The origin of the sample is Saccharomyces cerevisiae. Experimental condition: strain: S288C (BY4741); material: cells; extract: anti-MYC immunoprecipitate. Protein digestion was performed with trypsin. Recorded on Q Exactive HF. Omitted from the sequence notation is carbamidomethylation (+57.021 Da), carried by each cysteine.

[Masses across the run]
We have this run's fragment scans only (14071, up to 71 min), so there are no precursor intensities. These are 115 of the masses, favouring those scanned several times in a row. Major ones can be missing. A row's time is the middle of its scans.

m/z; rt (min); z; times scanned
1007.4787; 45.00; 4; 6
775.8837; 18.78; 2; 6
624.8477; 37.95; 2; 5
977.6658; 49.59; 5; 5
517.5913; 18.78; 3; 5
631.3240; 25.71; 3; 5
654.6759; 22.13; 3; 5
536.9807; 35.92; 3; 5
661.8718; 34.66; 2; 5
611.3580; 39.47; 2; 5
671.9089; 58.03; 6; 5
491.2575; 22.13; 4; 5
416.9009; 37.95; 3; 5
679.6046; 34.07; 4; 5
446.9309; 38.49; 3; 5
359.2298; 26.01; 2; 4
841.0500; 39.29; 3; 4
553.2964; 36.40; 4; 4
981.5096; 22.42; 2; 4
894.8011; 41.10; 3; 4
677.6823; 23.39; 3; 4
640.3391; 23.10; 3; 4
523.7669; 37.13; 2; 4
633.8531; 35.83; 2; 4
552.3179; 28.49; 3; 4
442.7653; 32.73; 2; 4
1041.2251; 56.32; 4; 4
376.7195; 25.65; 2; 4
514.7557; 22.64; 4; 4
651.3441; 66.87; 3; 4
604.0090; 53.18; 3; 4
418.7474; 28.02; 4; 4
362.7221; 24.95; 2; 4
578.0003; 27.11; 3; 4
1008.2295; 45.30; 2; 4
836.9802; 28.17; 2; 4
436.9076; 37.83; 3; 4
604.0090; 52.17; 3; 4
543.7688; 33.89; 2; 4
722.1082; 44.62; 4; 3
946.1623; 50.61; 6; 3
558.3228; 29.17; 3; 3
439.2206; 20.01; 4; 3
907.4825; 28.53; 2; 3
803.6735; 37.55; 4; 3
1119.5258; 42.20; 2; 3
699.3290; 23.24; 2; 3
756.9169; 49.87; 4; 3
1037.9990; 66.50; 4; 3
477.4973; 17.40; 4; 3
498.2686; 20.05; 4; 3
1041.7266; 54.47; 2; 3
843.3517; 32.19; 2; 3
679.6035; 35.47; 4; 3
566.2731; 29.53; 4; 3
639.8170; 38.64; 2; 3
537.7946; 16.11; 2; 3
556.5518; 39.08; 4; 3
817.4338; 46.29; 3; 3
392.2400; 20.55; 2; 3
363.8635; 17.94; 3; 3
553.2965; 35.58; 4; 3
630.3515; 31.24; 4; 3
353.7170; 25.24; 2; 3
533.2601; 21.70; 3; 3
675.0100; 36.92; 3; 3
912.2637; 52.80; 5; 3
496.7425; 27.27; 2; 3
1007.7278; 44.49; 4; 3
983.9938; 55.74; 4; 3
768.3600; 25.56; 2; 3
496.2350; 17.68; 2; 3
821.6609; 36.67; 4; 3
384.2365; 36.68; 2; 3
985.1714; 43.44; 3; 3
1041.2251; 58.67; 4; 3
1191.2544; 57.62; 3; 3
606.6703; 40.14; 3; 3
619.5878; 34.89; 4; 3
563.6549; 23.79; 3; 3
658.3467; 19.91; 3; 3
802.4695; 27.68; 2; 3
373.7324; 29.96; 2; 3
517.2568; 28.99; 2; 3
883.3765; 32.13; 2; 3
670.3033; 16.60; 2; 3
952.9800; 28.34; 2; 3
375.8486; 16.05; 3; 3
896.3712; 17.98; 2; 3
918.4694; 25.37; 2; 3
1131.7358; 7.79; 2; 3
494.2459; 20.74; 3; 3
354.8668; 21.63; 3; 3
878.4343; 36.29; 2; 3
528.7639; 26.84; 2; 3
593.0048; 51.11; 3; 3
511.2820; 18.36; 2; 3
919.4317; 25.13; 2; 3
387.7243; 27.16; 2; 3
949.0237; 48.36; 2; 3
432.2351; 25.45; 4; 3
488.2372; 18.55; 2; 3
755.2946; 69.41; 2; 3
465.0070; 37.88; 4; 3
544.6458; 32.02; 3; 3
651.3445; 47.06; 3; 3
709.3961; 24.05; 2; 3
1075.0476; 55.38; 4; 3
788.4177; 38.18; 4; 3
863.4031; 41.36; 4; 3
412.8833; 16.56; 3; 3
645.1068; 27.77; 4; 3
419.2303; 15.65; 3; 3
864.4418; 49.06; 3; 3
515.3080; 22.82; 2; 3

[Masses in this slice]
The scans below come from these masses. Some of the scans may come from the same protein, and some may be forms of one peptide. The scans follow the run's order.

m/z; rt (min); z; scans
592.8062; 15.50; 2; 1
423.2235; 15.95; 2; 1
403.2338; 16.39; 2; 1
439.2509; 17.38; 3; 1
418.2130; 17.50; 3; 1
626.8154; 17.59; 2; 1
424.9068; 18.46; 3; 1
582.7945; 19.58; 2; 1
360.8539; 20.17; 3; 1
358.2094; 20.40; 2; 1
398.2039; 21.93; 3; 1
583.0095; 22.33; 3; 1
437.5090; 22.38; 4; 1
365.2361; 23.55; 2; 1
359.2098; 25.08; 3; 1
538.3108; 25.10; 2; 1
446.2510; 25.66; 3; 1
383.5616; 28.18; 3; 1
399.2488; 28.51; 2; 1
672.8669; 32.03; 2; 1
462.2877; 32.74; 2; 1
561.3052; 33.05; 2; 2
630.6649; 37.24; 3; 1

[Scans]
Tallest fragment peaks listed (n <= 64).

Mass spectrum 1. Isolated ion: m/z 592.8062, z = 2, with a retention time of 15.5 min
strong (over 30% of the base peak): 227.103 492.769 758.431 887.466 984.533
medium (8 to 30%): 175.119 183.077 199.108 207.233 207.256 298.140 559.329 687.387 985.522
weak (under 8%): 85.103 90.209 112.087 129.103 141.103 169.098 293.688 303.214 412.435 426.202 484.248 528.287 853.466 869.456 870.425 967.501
Putative peptide: [Acetyl]-SAPEAQQQKR (confidence 99%)
Peaks accounted for:
175.119: y1 +R
303.214: y2 +K
559.329: y4 +QQ
687.387: y5 +Q
758.431: y6 +A
887.466: y7 +E
984.533: y8 +P
492.769: y8++
528.287: y9++ +A
298.140: b3 +[Acetyl]-SAP
869.456: y7-H2O
967.501: y8-NH3
484.248: y8-NH3++
183.077: b2-H2O
141.103: internal AP-CO
169.098: internal AP
199.108: internal PE-CO
227.103: internal PE
112.087: R-NH3 immonium

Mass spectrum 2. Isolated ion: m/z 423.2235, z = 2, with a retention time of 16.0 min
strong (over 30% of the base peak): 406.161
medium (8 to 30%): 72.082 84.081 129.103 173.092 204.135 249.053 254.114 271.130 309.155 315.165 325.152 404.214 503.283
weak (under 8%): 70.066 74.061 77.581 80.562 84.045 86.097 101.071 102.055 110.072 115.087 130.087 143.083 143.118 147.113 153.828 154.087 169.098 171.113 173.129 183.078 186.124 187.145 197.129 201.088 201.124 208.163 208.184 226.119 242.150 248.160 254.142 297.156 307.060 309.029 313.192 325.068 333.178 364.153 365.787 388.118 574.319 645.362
Putative peptide: EAAAVAEGK (confidence 99%)
Peaks accounted for:
147.113: y1 +K
204.135: y2 +G
333.178: y3 +E
404.214: y4 +A
503.283: y5 +V
574.319: y6 +A
645.362: y7 +A
201.088: b2 +EA
129.103: y1-H2O
130.087: y1-NH3
186.124: y2-H2O
315.165: y3-H2O
183.078: b2-H2O
254.114: b3-H2O
325.152: b4-H2O
102.055: a1
173.092: a2
242.150: internal AAV
72.082: V immonium
84.045: E-H2O immonium
84.081: K-NH3 immonium

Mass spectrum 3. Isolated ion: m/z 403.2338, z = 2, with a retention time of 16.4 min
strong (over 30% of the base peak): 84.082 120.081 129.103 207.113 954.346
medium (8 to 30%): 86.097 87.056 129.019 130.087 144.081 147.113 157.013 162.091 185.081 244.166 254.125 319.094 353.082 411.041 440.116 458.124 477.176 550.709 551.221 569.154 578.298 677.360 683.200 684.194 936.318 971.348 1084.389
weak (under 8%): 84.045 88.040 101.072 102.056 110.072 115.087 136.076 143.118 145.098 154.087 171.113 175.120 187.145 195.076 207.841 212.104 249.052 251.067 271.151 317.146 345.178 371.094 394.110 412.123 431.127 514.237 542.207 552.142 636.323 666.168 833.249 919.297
Putative peptide: KVGYNPK (confidence 90%)
Peaks accounted for:
147.113: y1 +K
244.166: y2 +P
578.298: y5 +GYN
677.360: y6 +V
129.103: y1-H2O
130.087: y1-NH3
84.082: K-NH3 immonium
87.056: N immonium
136.076: Y immonium

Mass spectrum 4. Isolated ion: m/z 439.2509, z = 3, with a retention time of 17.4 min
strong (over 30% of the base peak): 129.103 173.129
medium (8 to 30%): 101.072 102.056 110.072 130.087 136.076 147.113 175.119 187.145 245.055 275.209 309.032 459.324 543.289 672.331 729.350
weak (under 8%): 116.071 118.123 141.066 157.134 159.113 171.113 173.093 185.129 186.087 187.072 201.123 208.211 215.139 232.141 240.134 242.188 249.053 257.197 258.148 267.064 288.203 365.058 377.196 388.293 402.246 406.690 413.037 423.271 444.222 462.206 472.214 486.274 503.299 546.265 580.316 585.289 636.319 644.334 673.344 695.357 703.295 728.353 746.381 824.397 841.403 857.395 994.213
Putative peptide: SIREGEGQALKK (confidence 99%)
Peaks accounted for:
147.113: y1 +K
275.209: y2 +K
388.293: y3 +L
459.324: y4 +A
201.123: b2 +SI
486.274: b4 +RE
543.289: b5 +G
672.331: b6 +E
729.350: b7 +G
129.103: y1-H2O
130.087: y1-NH3
257.197: y2-H2O
173.129: a2
644.334: a6
472.214: internal REGE
101.072: Q immonium
102.056: E immonium

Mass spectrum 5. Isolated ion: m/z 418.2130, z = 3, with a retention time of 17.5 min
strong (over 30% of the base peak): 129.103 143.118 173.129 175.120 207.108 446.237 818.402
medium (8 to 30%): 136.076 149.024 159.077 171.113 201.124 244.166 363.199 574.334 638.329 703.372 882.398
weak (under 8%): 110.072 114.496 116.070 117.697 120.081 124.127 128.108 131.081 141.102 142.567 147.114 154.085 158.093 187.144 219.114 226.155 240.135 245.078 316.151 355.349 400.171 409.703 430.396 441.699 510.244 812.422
Putative peptide: VASIDEKM[Oxidation]STR (confidence 99%)
Peaks accounted for:
175.120: y1 +R
363.199: y3 +ST
638.329: y5 +KM[Oxidation]
882.398: y7 +DE
441.699: y7++
171.113: b2 +VA
158.093: y1-NH3
446.237: y4-CH4SO
574.334: y5-CH4SO
703.372: y6-CH4SO
818.402: y7-CH4SO
409.703: y7-CH4SO++
240.135: b3-H2O
143.118: a2
316.151: internal SID

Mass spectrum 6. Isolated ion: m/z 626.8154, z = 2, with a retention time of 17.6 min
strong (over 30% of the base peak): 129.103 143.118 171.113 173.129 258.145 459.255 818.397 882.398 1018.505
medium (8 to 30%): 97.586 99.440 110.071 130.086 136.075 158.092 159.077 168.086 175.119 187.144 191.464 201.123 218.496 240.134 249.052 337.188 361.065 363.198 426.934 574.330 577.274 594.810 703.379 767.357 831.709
The same neutral mass as scan 5, at another charge and at about the same time. Recurring here: scan 5's b2, y1, y3 and y7.
Putative peptide: VASIDEKM[Oxidation]STR (confidence 99%)
Peaks accounted for:
175.119: y1 +R
363.198: y3 +ST
882.398: y7
577.274: y10++ +ASI
171.113: b2 +VA
258.145: b3 +S
158.092: y1-NH3
574.330: y5-CH4SO
818.397: y7-CH4SO
240.134: b3-H2O
143.118: a2
594.810: precursor-CH4SO++

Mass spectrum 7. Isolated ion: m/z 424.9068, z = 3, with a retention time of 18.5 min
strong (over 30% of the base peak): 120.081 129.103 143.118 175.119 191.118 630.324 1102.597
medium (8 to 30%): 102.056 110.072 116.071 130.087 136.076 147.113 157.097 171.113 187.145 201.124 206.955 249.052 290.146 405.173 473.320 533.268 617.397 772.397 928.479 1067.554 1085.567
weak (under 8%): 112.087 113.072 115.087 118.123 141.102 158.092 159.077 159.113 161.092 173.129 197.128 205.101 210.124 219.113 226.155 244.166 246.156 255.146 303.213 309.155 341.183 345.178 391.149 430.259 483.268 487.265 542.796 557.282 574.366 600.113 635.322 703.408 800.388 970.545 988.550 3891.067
Putative peptide: GLNERETGIKR (confidence 99%)
Peaks accounted for:
175.119: y1 +R
303.213: y2 +K
473.320: y4 +GI
574.366: y5 +T
703.408: y6 +E
430.259: y7++ +R
988.550: y8 +E
1102.597: y9 +N
171.113: b2 +GL
800.388: b7
158.092: y1-NH3
970.545: y8-H2O
1085.567: y9-NH3
542.796: y9-H2O++
143.118: a2
772.397: a7
102.056: E immonium
112.087: R-NH3 immonium

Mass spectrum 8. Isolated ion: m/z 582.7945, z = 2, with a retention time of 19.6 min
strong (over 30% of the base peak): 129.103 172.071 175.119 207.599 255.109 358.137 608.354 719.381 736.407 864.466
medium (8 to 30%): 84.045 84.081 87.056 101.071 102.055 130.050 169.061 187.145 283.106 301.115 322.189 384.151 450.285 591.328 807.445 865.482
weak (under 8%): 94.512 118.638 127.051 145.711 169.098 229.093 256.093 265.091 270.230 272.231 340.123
Putative peptide: [Acetyl]-SGNGAQGTKFR (confidence 99%)
Peaks accounted for:
175.119: y1 +R
322.189: y2 +F
450.285: y3 +K
608.354: y5 +GT
736.407: y6 +Q
807.445: y7 +A
864.466: y8 +G
130.050: b1 +[Acetyl]-S
301.115: b3 +GN
358.137: b4 +G
591.328: y5-NH3
719.381: y6-NH3
169.061: b2-H2O
283.106: b3-H2O
340.123: b4-H2O
102.055: a1
172.071: internal GN
229.093: internal GNG
84.045: Q-NH3 immonium
84.081: K-NH3 immonium
87.056: N immonium
101.071: Q immonium

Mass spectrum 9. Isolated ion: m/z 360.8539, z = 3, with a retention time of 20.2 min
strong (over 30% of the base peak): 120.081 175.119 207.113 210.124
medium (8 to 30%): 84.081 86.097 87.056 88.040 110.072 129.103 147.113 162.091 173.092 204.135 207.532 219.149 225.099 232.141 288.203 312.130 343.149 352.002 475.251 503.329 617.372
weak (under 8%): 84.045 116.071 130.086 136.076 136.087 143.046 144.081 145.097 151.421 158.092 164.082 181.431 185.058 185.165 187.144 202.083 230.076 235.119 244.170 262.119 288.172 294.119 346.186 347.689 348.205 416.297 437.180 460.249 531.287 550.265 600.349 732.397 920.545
Putative peptide: SFNDNSKIR (confidence 99%)
Peaks accounted for:
175.119: y1 +R
288.203: y2 +I
416.297: y3 +K
503.329: y4 +S
617.372: y5 +N
732.397: y6 +D
158.092: y1-NH3
600.349: y5-NH3
207.113: a2
202.083: internal NS
230.076: internal ND
262.119: internal FN
84.081: K-NH3 immonium
86.097: L/I immonium
87.056: N immonium
88.040: D immonium
120.081: F immonium

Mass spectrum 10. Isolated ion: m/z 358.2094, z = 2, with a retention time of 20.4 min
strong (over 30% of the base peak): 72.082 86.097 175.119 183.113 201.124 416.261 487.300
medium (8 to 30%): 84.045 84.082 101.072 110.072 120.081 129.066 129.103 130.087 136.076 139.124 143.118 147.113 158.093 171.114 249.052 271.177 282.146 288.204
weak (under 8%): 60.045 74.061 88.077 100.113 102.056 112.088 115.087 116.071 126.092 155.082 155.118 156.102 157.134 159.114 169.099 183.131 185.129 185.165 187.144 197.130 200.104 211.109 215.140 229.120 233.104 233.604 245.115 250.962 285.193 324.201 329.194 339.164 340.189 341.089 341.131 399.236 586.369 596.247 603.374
Putative peptide: EVAGAIR (confidence 99%)
Peaks accounted for:
175.119: y1 +R
288.204: y2 +I
416.261: y4 +GA
487.300: y5 +A
586.369: y6 +V
229.120: b2 +EV
158.093: y1-NH3
271.177: y2-NH3
399.236: y4-NH3
211.109: b2-H2O
282.146: b3-H2O
339.164: b4-H2O
102.056: a1
201.124: a2
101.072: internal AG-CO
129.066: internal AG
143.118: internal VA-CO
157.134: internal AI-CO
171.114: internal VA
185.129: internal AI
200.104: internal AGA
72.082: V immonium
84.045: E-H2O immonium
86.097: L/I immonium
112.088: R-NH3 immonium

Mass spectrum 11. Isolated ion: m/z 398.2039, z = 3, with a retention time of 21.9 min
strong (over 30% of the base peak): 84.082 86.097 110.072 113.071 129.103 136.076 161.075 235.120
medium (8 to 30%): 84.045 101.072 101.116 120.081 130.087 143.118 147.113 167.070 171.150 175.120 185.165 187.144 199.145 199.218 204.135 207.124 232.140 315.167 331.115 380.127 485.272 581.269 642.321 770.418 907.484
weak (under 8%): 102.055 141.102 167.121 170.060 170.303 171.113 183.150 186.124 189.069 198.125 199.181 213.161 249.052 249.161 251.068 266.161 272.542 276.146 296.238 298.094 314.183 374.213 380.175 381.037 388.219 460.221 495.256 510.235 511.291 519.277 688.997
Putative peptide: GMPHKFYQGK (confidence 99%)
Peaks accounted for:
147.113: y1 +K
204.135: y2 +G
495.256: y4 +YQ
642.321: y5 +F
770.418: y6 +K
907.484: y7 +H
189.069: b2 +GM
276.146: b5++ +PHK
129.103: y1-H2O
130.087: y1-NH3
186.124: y2-H2O
314.183: y3-H2O
315.167: y3-NH3
161.075: a2
84.045: Q-NH3 immonium
84.082: K-NH3 immonium
101.072: Q immonium
110.072: H immonium
120.081: F immonium
136.076: Y immonium

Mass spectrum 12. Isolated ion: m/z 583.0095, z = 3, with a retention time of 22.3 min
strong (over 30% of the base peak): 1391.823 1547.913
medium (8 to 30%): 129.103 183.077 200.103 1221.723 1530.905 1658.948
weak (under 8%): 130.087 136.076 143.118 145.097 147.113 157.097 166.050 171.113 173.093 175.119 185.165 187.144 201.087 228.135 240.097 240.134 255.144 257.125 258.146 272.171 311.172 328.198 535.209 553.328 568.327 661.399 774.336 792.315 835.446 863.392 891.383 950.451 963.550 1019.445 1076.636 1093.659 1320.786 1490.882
Putative peptide: AQGVAVQLKRQPAQPR (confidence 99%)
Peaks accounted for:
175.119: y1 +R
272.171: y2 +P
568.327: y5 +PAQ
1093.659: y9
1221.723: y10 +Q
1320.786: y11 +V
1391.823: y12 +A
1490.882: y13 +V
1547.913: y14 +G
200.103: b2 +AQ
257.125: b3 +G
255.144: y2-NH3
835.446: y7-NH3
963.550: y8-NH3
1076.636: y9-NH3
1530.905: y14-NH3
1658.948: y15-NH3
183.077: b2-NH3
240.097: b3-NH3
129.103: internal GV-CO
143.118: internal VA-CO
157.097: internal GV
171.113: internal VA
228.135: internal VQ

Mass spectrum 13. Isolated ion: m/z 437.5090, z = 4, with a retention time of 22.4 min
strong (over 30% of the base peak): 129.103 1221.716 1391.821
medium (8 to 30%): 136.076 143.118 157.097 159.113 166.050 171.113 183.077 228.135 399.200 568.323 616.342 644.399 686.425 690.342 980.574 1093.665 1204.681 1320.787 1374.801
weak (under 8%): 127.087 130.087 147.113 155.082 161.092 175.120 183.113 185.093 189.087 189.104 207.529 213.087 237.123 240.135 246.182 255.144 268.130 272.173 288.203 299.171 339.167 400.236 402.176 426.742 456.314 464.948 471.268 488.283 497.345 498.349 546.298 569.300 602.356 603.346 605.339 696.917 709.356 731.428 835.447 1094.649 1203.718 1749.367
Same neutral mass as scan 12, in a different charge state and at about the same time. Shared peaks include that scan's y1, y2, y5, y9, y10, y11 and y12.
Putative peptide: AQGVAVQLKRQPAQPR (confidence 99%)
Peaks accounted for:
175.120: y1 +R
272.173: y2 +P
400.236: y3 +Q
471.268: y4 +A
568.323: y5 +P
426.742: y7++ +RQ
980.574: y8 +K
1093.665: y9 +L
1221.716: y10 +Q
1320.787: y11 +V
1391.821: y12 +A
255.144: y2-NH3
835.447: y7-NH3
1204.681: y10-NH3
1374.801: y12-NH3
183.077: b2-NH3
339.167: b4-NH3
129.103: internal GV-CO
143.118: internal VA-CO
157.097: internal GV
171.113: internal VA
228.135: internal VQ
299.171: internal AVQ

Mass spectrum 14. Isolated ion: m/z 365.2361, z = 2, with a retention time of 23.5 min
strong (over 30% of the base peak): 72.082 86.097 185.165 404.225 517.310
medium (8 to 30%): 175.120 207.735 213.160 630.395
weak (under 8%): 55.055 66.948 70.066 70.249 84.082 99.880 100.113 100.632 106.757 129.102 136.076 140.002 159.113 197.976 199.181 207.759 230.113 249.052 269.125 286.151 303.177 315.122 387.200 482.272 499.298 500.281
Putative peptide: VLALGTR (confidence 55%) or VLLAGTR (confidence 30%)
Peaks accounted for under the best match:
175.120: y1 +R
517.310: y5
630.395: y6 +L
213.160: b2 +VL
499.298: y5-H2O
500.281: y5-NH3
185.165: a2
72.082: V immonium
86.097: L/I immonium

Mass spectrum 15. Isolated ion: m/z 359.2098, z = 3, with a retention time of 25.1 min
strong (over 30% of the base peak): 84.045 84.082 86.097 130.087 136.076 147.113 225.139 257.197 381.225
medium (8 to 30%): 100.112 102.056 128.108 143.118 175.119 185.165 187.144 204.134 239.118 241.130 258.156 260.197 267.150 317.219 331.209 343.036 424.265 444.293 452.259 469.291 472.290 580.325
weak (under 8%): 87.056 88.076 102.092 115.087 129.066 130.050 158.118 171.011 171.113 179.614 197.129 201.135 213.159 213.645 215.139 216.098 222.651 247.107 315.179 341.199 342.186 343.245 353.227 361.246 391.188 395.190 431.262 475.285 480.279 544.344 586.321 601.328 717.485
Putative peptide: TRTLENTLK (confidence 99%)
Peaks accounted for:
147.113: y1 +K
260.197: y2 +L
361.246: y3 +T
475.285: y4 +N
258.156: b2 +TR
472.290: b4 +TL
601.328: b5 +E
130.087: y1-NH3
586.321: y5-H2O
241.130: b2-NH3
341.199: b3-H2O
331.209: a3
444.293: a4
84.045: E-H2O immonium
84.082: K-NH3 immonium
86.097: L/I immonium
87.056: N immonium
102.056: E immonium

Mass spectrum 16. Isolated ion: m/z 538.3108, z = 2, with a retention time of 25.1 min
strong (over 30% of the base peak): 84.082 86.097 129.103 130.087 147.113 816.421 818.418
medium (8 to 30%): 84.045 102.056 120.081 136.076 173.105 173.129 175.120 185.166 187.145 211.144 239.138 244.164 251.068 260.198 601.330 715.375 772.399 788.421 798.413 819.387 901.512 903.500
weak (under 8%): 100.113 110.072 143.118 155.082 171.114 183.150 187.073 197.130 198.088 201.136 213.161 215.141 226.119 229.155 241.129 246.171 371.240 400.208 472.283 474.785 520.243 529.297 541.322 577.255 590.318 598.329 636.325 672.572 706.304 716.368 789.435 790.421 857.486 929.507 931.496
The same neutral mass as scan 15, at another charge and at about the same time. Shared peaks include scan 15's b5, y1 and y2.
Putative peptide: TRTLENTLK (confidence 99%)
Peaks accounted for:
147.113: y1 +K
260.198: y2 +L
601.330: b5
715.375: b6 +N
816.421: b7 +T
929.507: b8 +L
129.103: y1-H2O
130.087: y1-NH3
241.129: b2-NH3
798.413: b7-H2O
901.512: a8
371.240: internal RTL
84.045: E-H2O immonium
84.082: K-NH3 immonium
86.097: L/I immonium
102.056: E immonium

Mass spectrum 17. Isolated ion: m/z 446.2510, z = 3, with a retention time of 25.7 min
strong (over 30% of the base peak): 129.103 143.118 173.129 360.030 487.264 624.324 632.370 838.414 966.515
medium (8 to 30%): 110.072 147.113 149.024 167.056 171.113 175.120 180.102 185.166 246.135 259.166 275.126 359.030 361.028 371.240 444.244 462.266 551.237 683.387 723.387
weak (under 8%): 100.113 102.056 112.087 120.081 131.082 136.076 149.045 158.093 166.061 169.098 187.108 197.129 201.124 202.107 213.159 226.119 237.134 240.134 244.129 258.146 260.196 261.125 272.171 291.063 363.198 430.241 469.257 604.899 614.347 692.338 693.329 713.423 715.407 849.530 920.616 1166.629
Putative peptide: GISLKDVHGTGPR (confidence 99%)
Peaks accounted for:
175.120: y1 +R
272.171: y2 +P
430.241: y4 +TG
487.264: y5 +G
624.324: y6 +H
723.387: y7 +V
838.414: y8 +D
966.515: y9 +K
1166.629: y11 +SL
171.113: b2 +GI
258.146: b3 +S
614.347: b6 +LKD
713.423: b7 +V
158.093: y1-NH3
469.257: y5-H2O
240.134: b3-H2O
143.118: a2
173.129: internal IS-CO
201.124: internal IS
237.134: internal VH
244.129: internal KD
444.244: internal SLKD
110.072: H immonium
112.087: R-NH3 immonium

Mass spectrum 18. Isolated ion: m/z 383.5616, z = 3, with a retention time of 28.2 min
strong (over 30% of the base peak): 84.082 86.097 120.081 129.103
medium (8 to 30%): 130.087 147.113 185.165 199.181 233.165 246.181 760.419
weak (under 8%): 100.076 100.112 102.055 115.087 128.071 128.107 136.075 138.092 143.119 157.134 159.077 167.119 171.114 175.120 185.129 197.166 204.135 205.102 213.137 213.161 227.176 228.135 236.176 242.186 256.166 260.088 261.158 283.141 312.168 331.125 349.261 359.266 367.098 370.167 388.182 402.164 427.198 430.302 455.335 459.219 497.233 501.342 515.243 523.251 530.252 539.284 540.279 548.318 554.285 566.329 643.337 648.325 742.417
Putative peptide: FLKSGDAALVK (confidence 99%)
Peaks accounted for:
147.113: y1 +K
246.181: y2 +V
359.266: y3 +L
430.302: y4 +A
501.342: y5 +A
760.419: y8 +SGD
261.158: b2 +FL
648.325: b6
129.103: y1-H2O
130.087: y1-NH3
742.417: y8-H2O
233.165: a2
157.134: internal AL-CO
185.129: internal AL
185.165: internal LV-CO
213.161: internal LV
242.186: internal LK
256.166: internal AAL
260.088: internal SGD
331.125: internal SGDA
388.182: internal KSGD
84.082: K-NH3 immonium
86.097: L/I immonium
120.081: F immonium

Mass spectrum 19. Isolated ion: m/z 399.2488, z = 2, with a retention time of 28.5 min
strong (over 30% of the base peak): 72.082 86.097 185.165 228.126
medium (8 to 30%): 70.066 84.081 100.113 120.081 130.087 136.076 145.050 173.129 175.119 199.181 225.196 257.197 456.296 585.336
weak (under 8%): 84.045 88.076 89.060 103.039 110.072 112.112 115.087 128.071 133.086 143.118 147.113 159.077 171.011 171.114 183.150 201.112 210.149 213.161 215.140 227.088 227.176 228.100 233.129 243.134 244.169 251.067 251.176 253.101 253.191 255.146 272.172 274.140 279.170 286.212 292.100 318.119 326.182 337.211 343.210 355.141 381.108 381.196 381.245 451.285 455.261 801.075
Putative peptide: VIEIAPR (confidence 98%)
Peaks accounted for:
175.119: y1 +R
272.172: y2 +P
343.210: y3 +A
456.296: y4 +I
585.336: y5 +E
213.161: b2 +VI
255.146: y2-NH3
326.182: y3-NH3
185.165: a2
70.066: P immonium
72.082: V immonium
84.045: E-H2O immonium
86.097: L/I immonium

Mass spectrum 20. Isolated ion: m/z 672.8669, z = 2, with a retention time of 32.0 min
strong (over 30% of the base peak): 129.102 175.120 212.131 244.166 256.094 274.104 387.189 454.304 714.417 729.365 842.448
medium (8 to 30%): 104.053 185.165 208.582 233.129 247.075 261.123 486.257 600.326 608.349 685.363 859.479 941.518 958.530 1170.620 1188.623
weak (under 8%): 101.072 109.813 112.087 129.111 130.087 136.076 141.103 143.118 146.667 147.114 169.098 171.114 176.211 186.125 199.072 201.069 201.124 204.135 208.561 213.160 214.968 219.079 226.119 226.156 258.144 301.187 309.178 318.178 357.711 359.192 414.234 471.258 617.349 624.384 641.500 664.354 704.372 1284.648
Putative peptide: [Acetyl]-SSGLVLENTARR (confidence 99%)
Peaks accounted for:
175.120: y1 +R
617.349: y5
859.479: y7 +LE
608.349: y11++
274.104: b3 +[Acetyl]-SSG
387.189: b4 +L
486.257: b5 +V
1170.620: b11
600.326: y5-NH3
729.365: y6-NH3
842.448: y7-NH3
941.518: y8-NH3
471.258: y8-NH3++
199.072: b2-H2O
256.094: b3-H2O
359.192: a4
664.354: precursor-NH3++
143.118: internal GL-CO
171.114: internal GL
185.165: internal LV-CO
213.160: internal LV
258.144: internal SGL
112.087: R-NH3 immonium

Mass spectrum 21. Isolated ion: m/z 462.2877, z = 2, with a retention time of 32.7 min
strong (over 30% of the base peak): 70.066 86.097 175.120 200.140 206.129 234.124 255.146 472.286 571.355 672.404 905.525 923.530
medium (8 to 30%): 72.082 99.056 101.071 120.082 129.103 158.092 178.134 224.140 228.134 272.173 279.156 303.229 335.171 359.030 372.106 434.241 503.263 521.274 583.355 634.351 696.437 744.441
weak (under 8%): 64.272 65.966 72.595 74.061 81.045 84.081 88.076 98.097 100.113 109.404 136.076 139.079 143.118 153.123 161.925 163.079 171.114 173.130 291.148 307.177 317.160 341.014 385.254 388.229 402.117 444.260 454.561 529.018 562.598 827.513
Putative peptide: NLPTIPIR (confidence 80%)
Peaks accounted for:
175.120: y1 +R
385.254: y3 +PI
696.437: y6 +PTI
228.134: b2 +NL
158.092: y1-NH3
307.177: b3-H2O
200.140: a2
70.066: P immonium
74.061: T immonium
86.097: L/I immonium

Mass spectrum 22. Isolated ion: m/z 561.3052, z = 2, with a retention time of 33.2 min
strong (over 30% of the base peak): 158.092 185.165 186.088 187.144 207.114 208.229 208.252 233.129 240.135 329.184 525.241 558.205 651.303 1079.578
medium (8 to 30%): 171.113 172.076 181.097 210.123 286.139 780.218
Putative peptide: unknown

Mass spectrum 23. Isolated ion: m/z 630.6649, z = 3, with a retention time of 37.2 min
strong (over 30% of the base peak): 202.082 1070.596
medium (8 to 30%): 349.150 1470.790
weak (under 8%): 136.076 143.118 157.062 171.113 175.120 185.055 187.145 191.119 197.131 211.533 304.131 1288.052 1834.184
Putative peptide: SNFATIADPEAREVTLR (confidence 90%)
Peaks accounted for:
175.120: y1 +R
1070.596: y9
1470.790: y13
202.082: b2 +SN
349.150: b3 +F
185.055: b2-NH3

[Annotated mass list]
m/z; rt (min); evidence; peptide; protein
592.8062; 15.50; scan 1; [Acetyl]-SAPEAQQQKR; RPS2
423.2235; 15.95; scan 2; EAAAVAEGK; RPL8A
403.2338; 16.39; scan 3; KVGYNPK; TEF1
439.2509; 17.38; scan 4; SIREGEGQALKK; CDC60
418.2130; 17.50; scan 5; VASIDEKM[Oxidation]STR; MET6
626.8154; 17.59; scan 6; VASIDEKM[Oxidation]STR; MET6
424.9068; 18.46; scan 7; GLNERETGIKR; YEF3
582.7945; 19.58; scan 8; [Acetyl]-SGNGAQGTKFR; RPL23A
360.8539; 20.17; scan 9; SFNDNSKIR; PDC1
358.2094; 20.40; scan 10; EVAGAIR; RPS2
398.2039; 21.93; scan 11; GMPHKFYQGK; RPL21A (or a close relative)
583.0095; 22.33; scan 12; AQGVAVQLKRQPAQPR; RPL21A (or a close relative)
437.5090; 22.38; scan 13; AQGVAVQLKRQPAQPR; RPL21A (or a close relative)
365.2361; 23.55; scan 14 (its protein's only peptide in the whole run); VLALGTR (uncertain); SPC110, if the peptide is right (rests on one peptide)
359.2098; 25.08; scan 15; TRTLENTLK; RPS2
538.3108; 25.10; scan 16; TRTLENTLK; RPS2
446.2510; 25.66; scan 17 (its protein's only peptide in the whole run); GISLKDVHGTGPR; LAT1 (rests on one peptide)
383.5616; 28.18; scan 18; FLKSGDAALVK; TEF1
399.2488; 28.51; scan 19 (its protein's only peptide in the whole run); VIEIAPR; VPS13 (rests on one peptide)
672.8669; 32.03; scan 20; [Acetyl]-SSGLVLENTARR; CDC60
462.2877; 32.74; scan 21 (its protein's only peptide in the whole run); NLPTIPIR (uncertain); LCL3, if the peptide is right (rests on one peptide)
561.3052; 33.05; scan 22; unknown; -
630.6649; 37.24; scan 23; SNFATIADPEAREVTLR; YEF3

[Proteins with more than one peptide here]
- Scans 1, 10, 15 and 16: 3 peptides of Small ribosomal subunit protein uS5 (RPS2, P25443). These scans cover residues 2-11, 120-126 and 204-212 of its 254 residues.
- Scans 3 and 18: 2 peptides of Elongation factor 1-alpha (TEF1, P02994). These scans cover residues 178-184 and 391-401 of its 458 residues.
- Scans 4 and 20: 2 peptides of Leucine--tRNA ligase, cytoplasmic (CDC60, P26637). These scans cover residues 2-13 and 921-932 of its 1090 residues.
- Scans 7 and 23: 2 peptides of Elongation factor 3A (YEF3, P16521). These scans cover residues 254-264 and 296-312 of its 1044 residues.
- Scans 11, 12 and 13: 2 peptides of Large ribosomal subunit protein eL21A (RPL21A, Q02753). These scans cover residues 51-60 and 121-136 of its 160 residues. Each could also come from a close relative.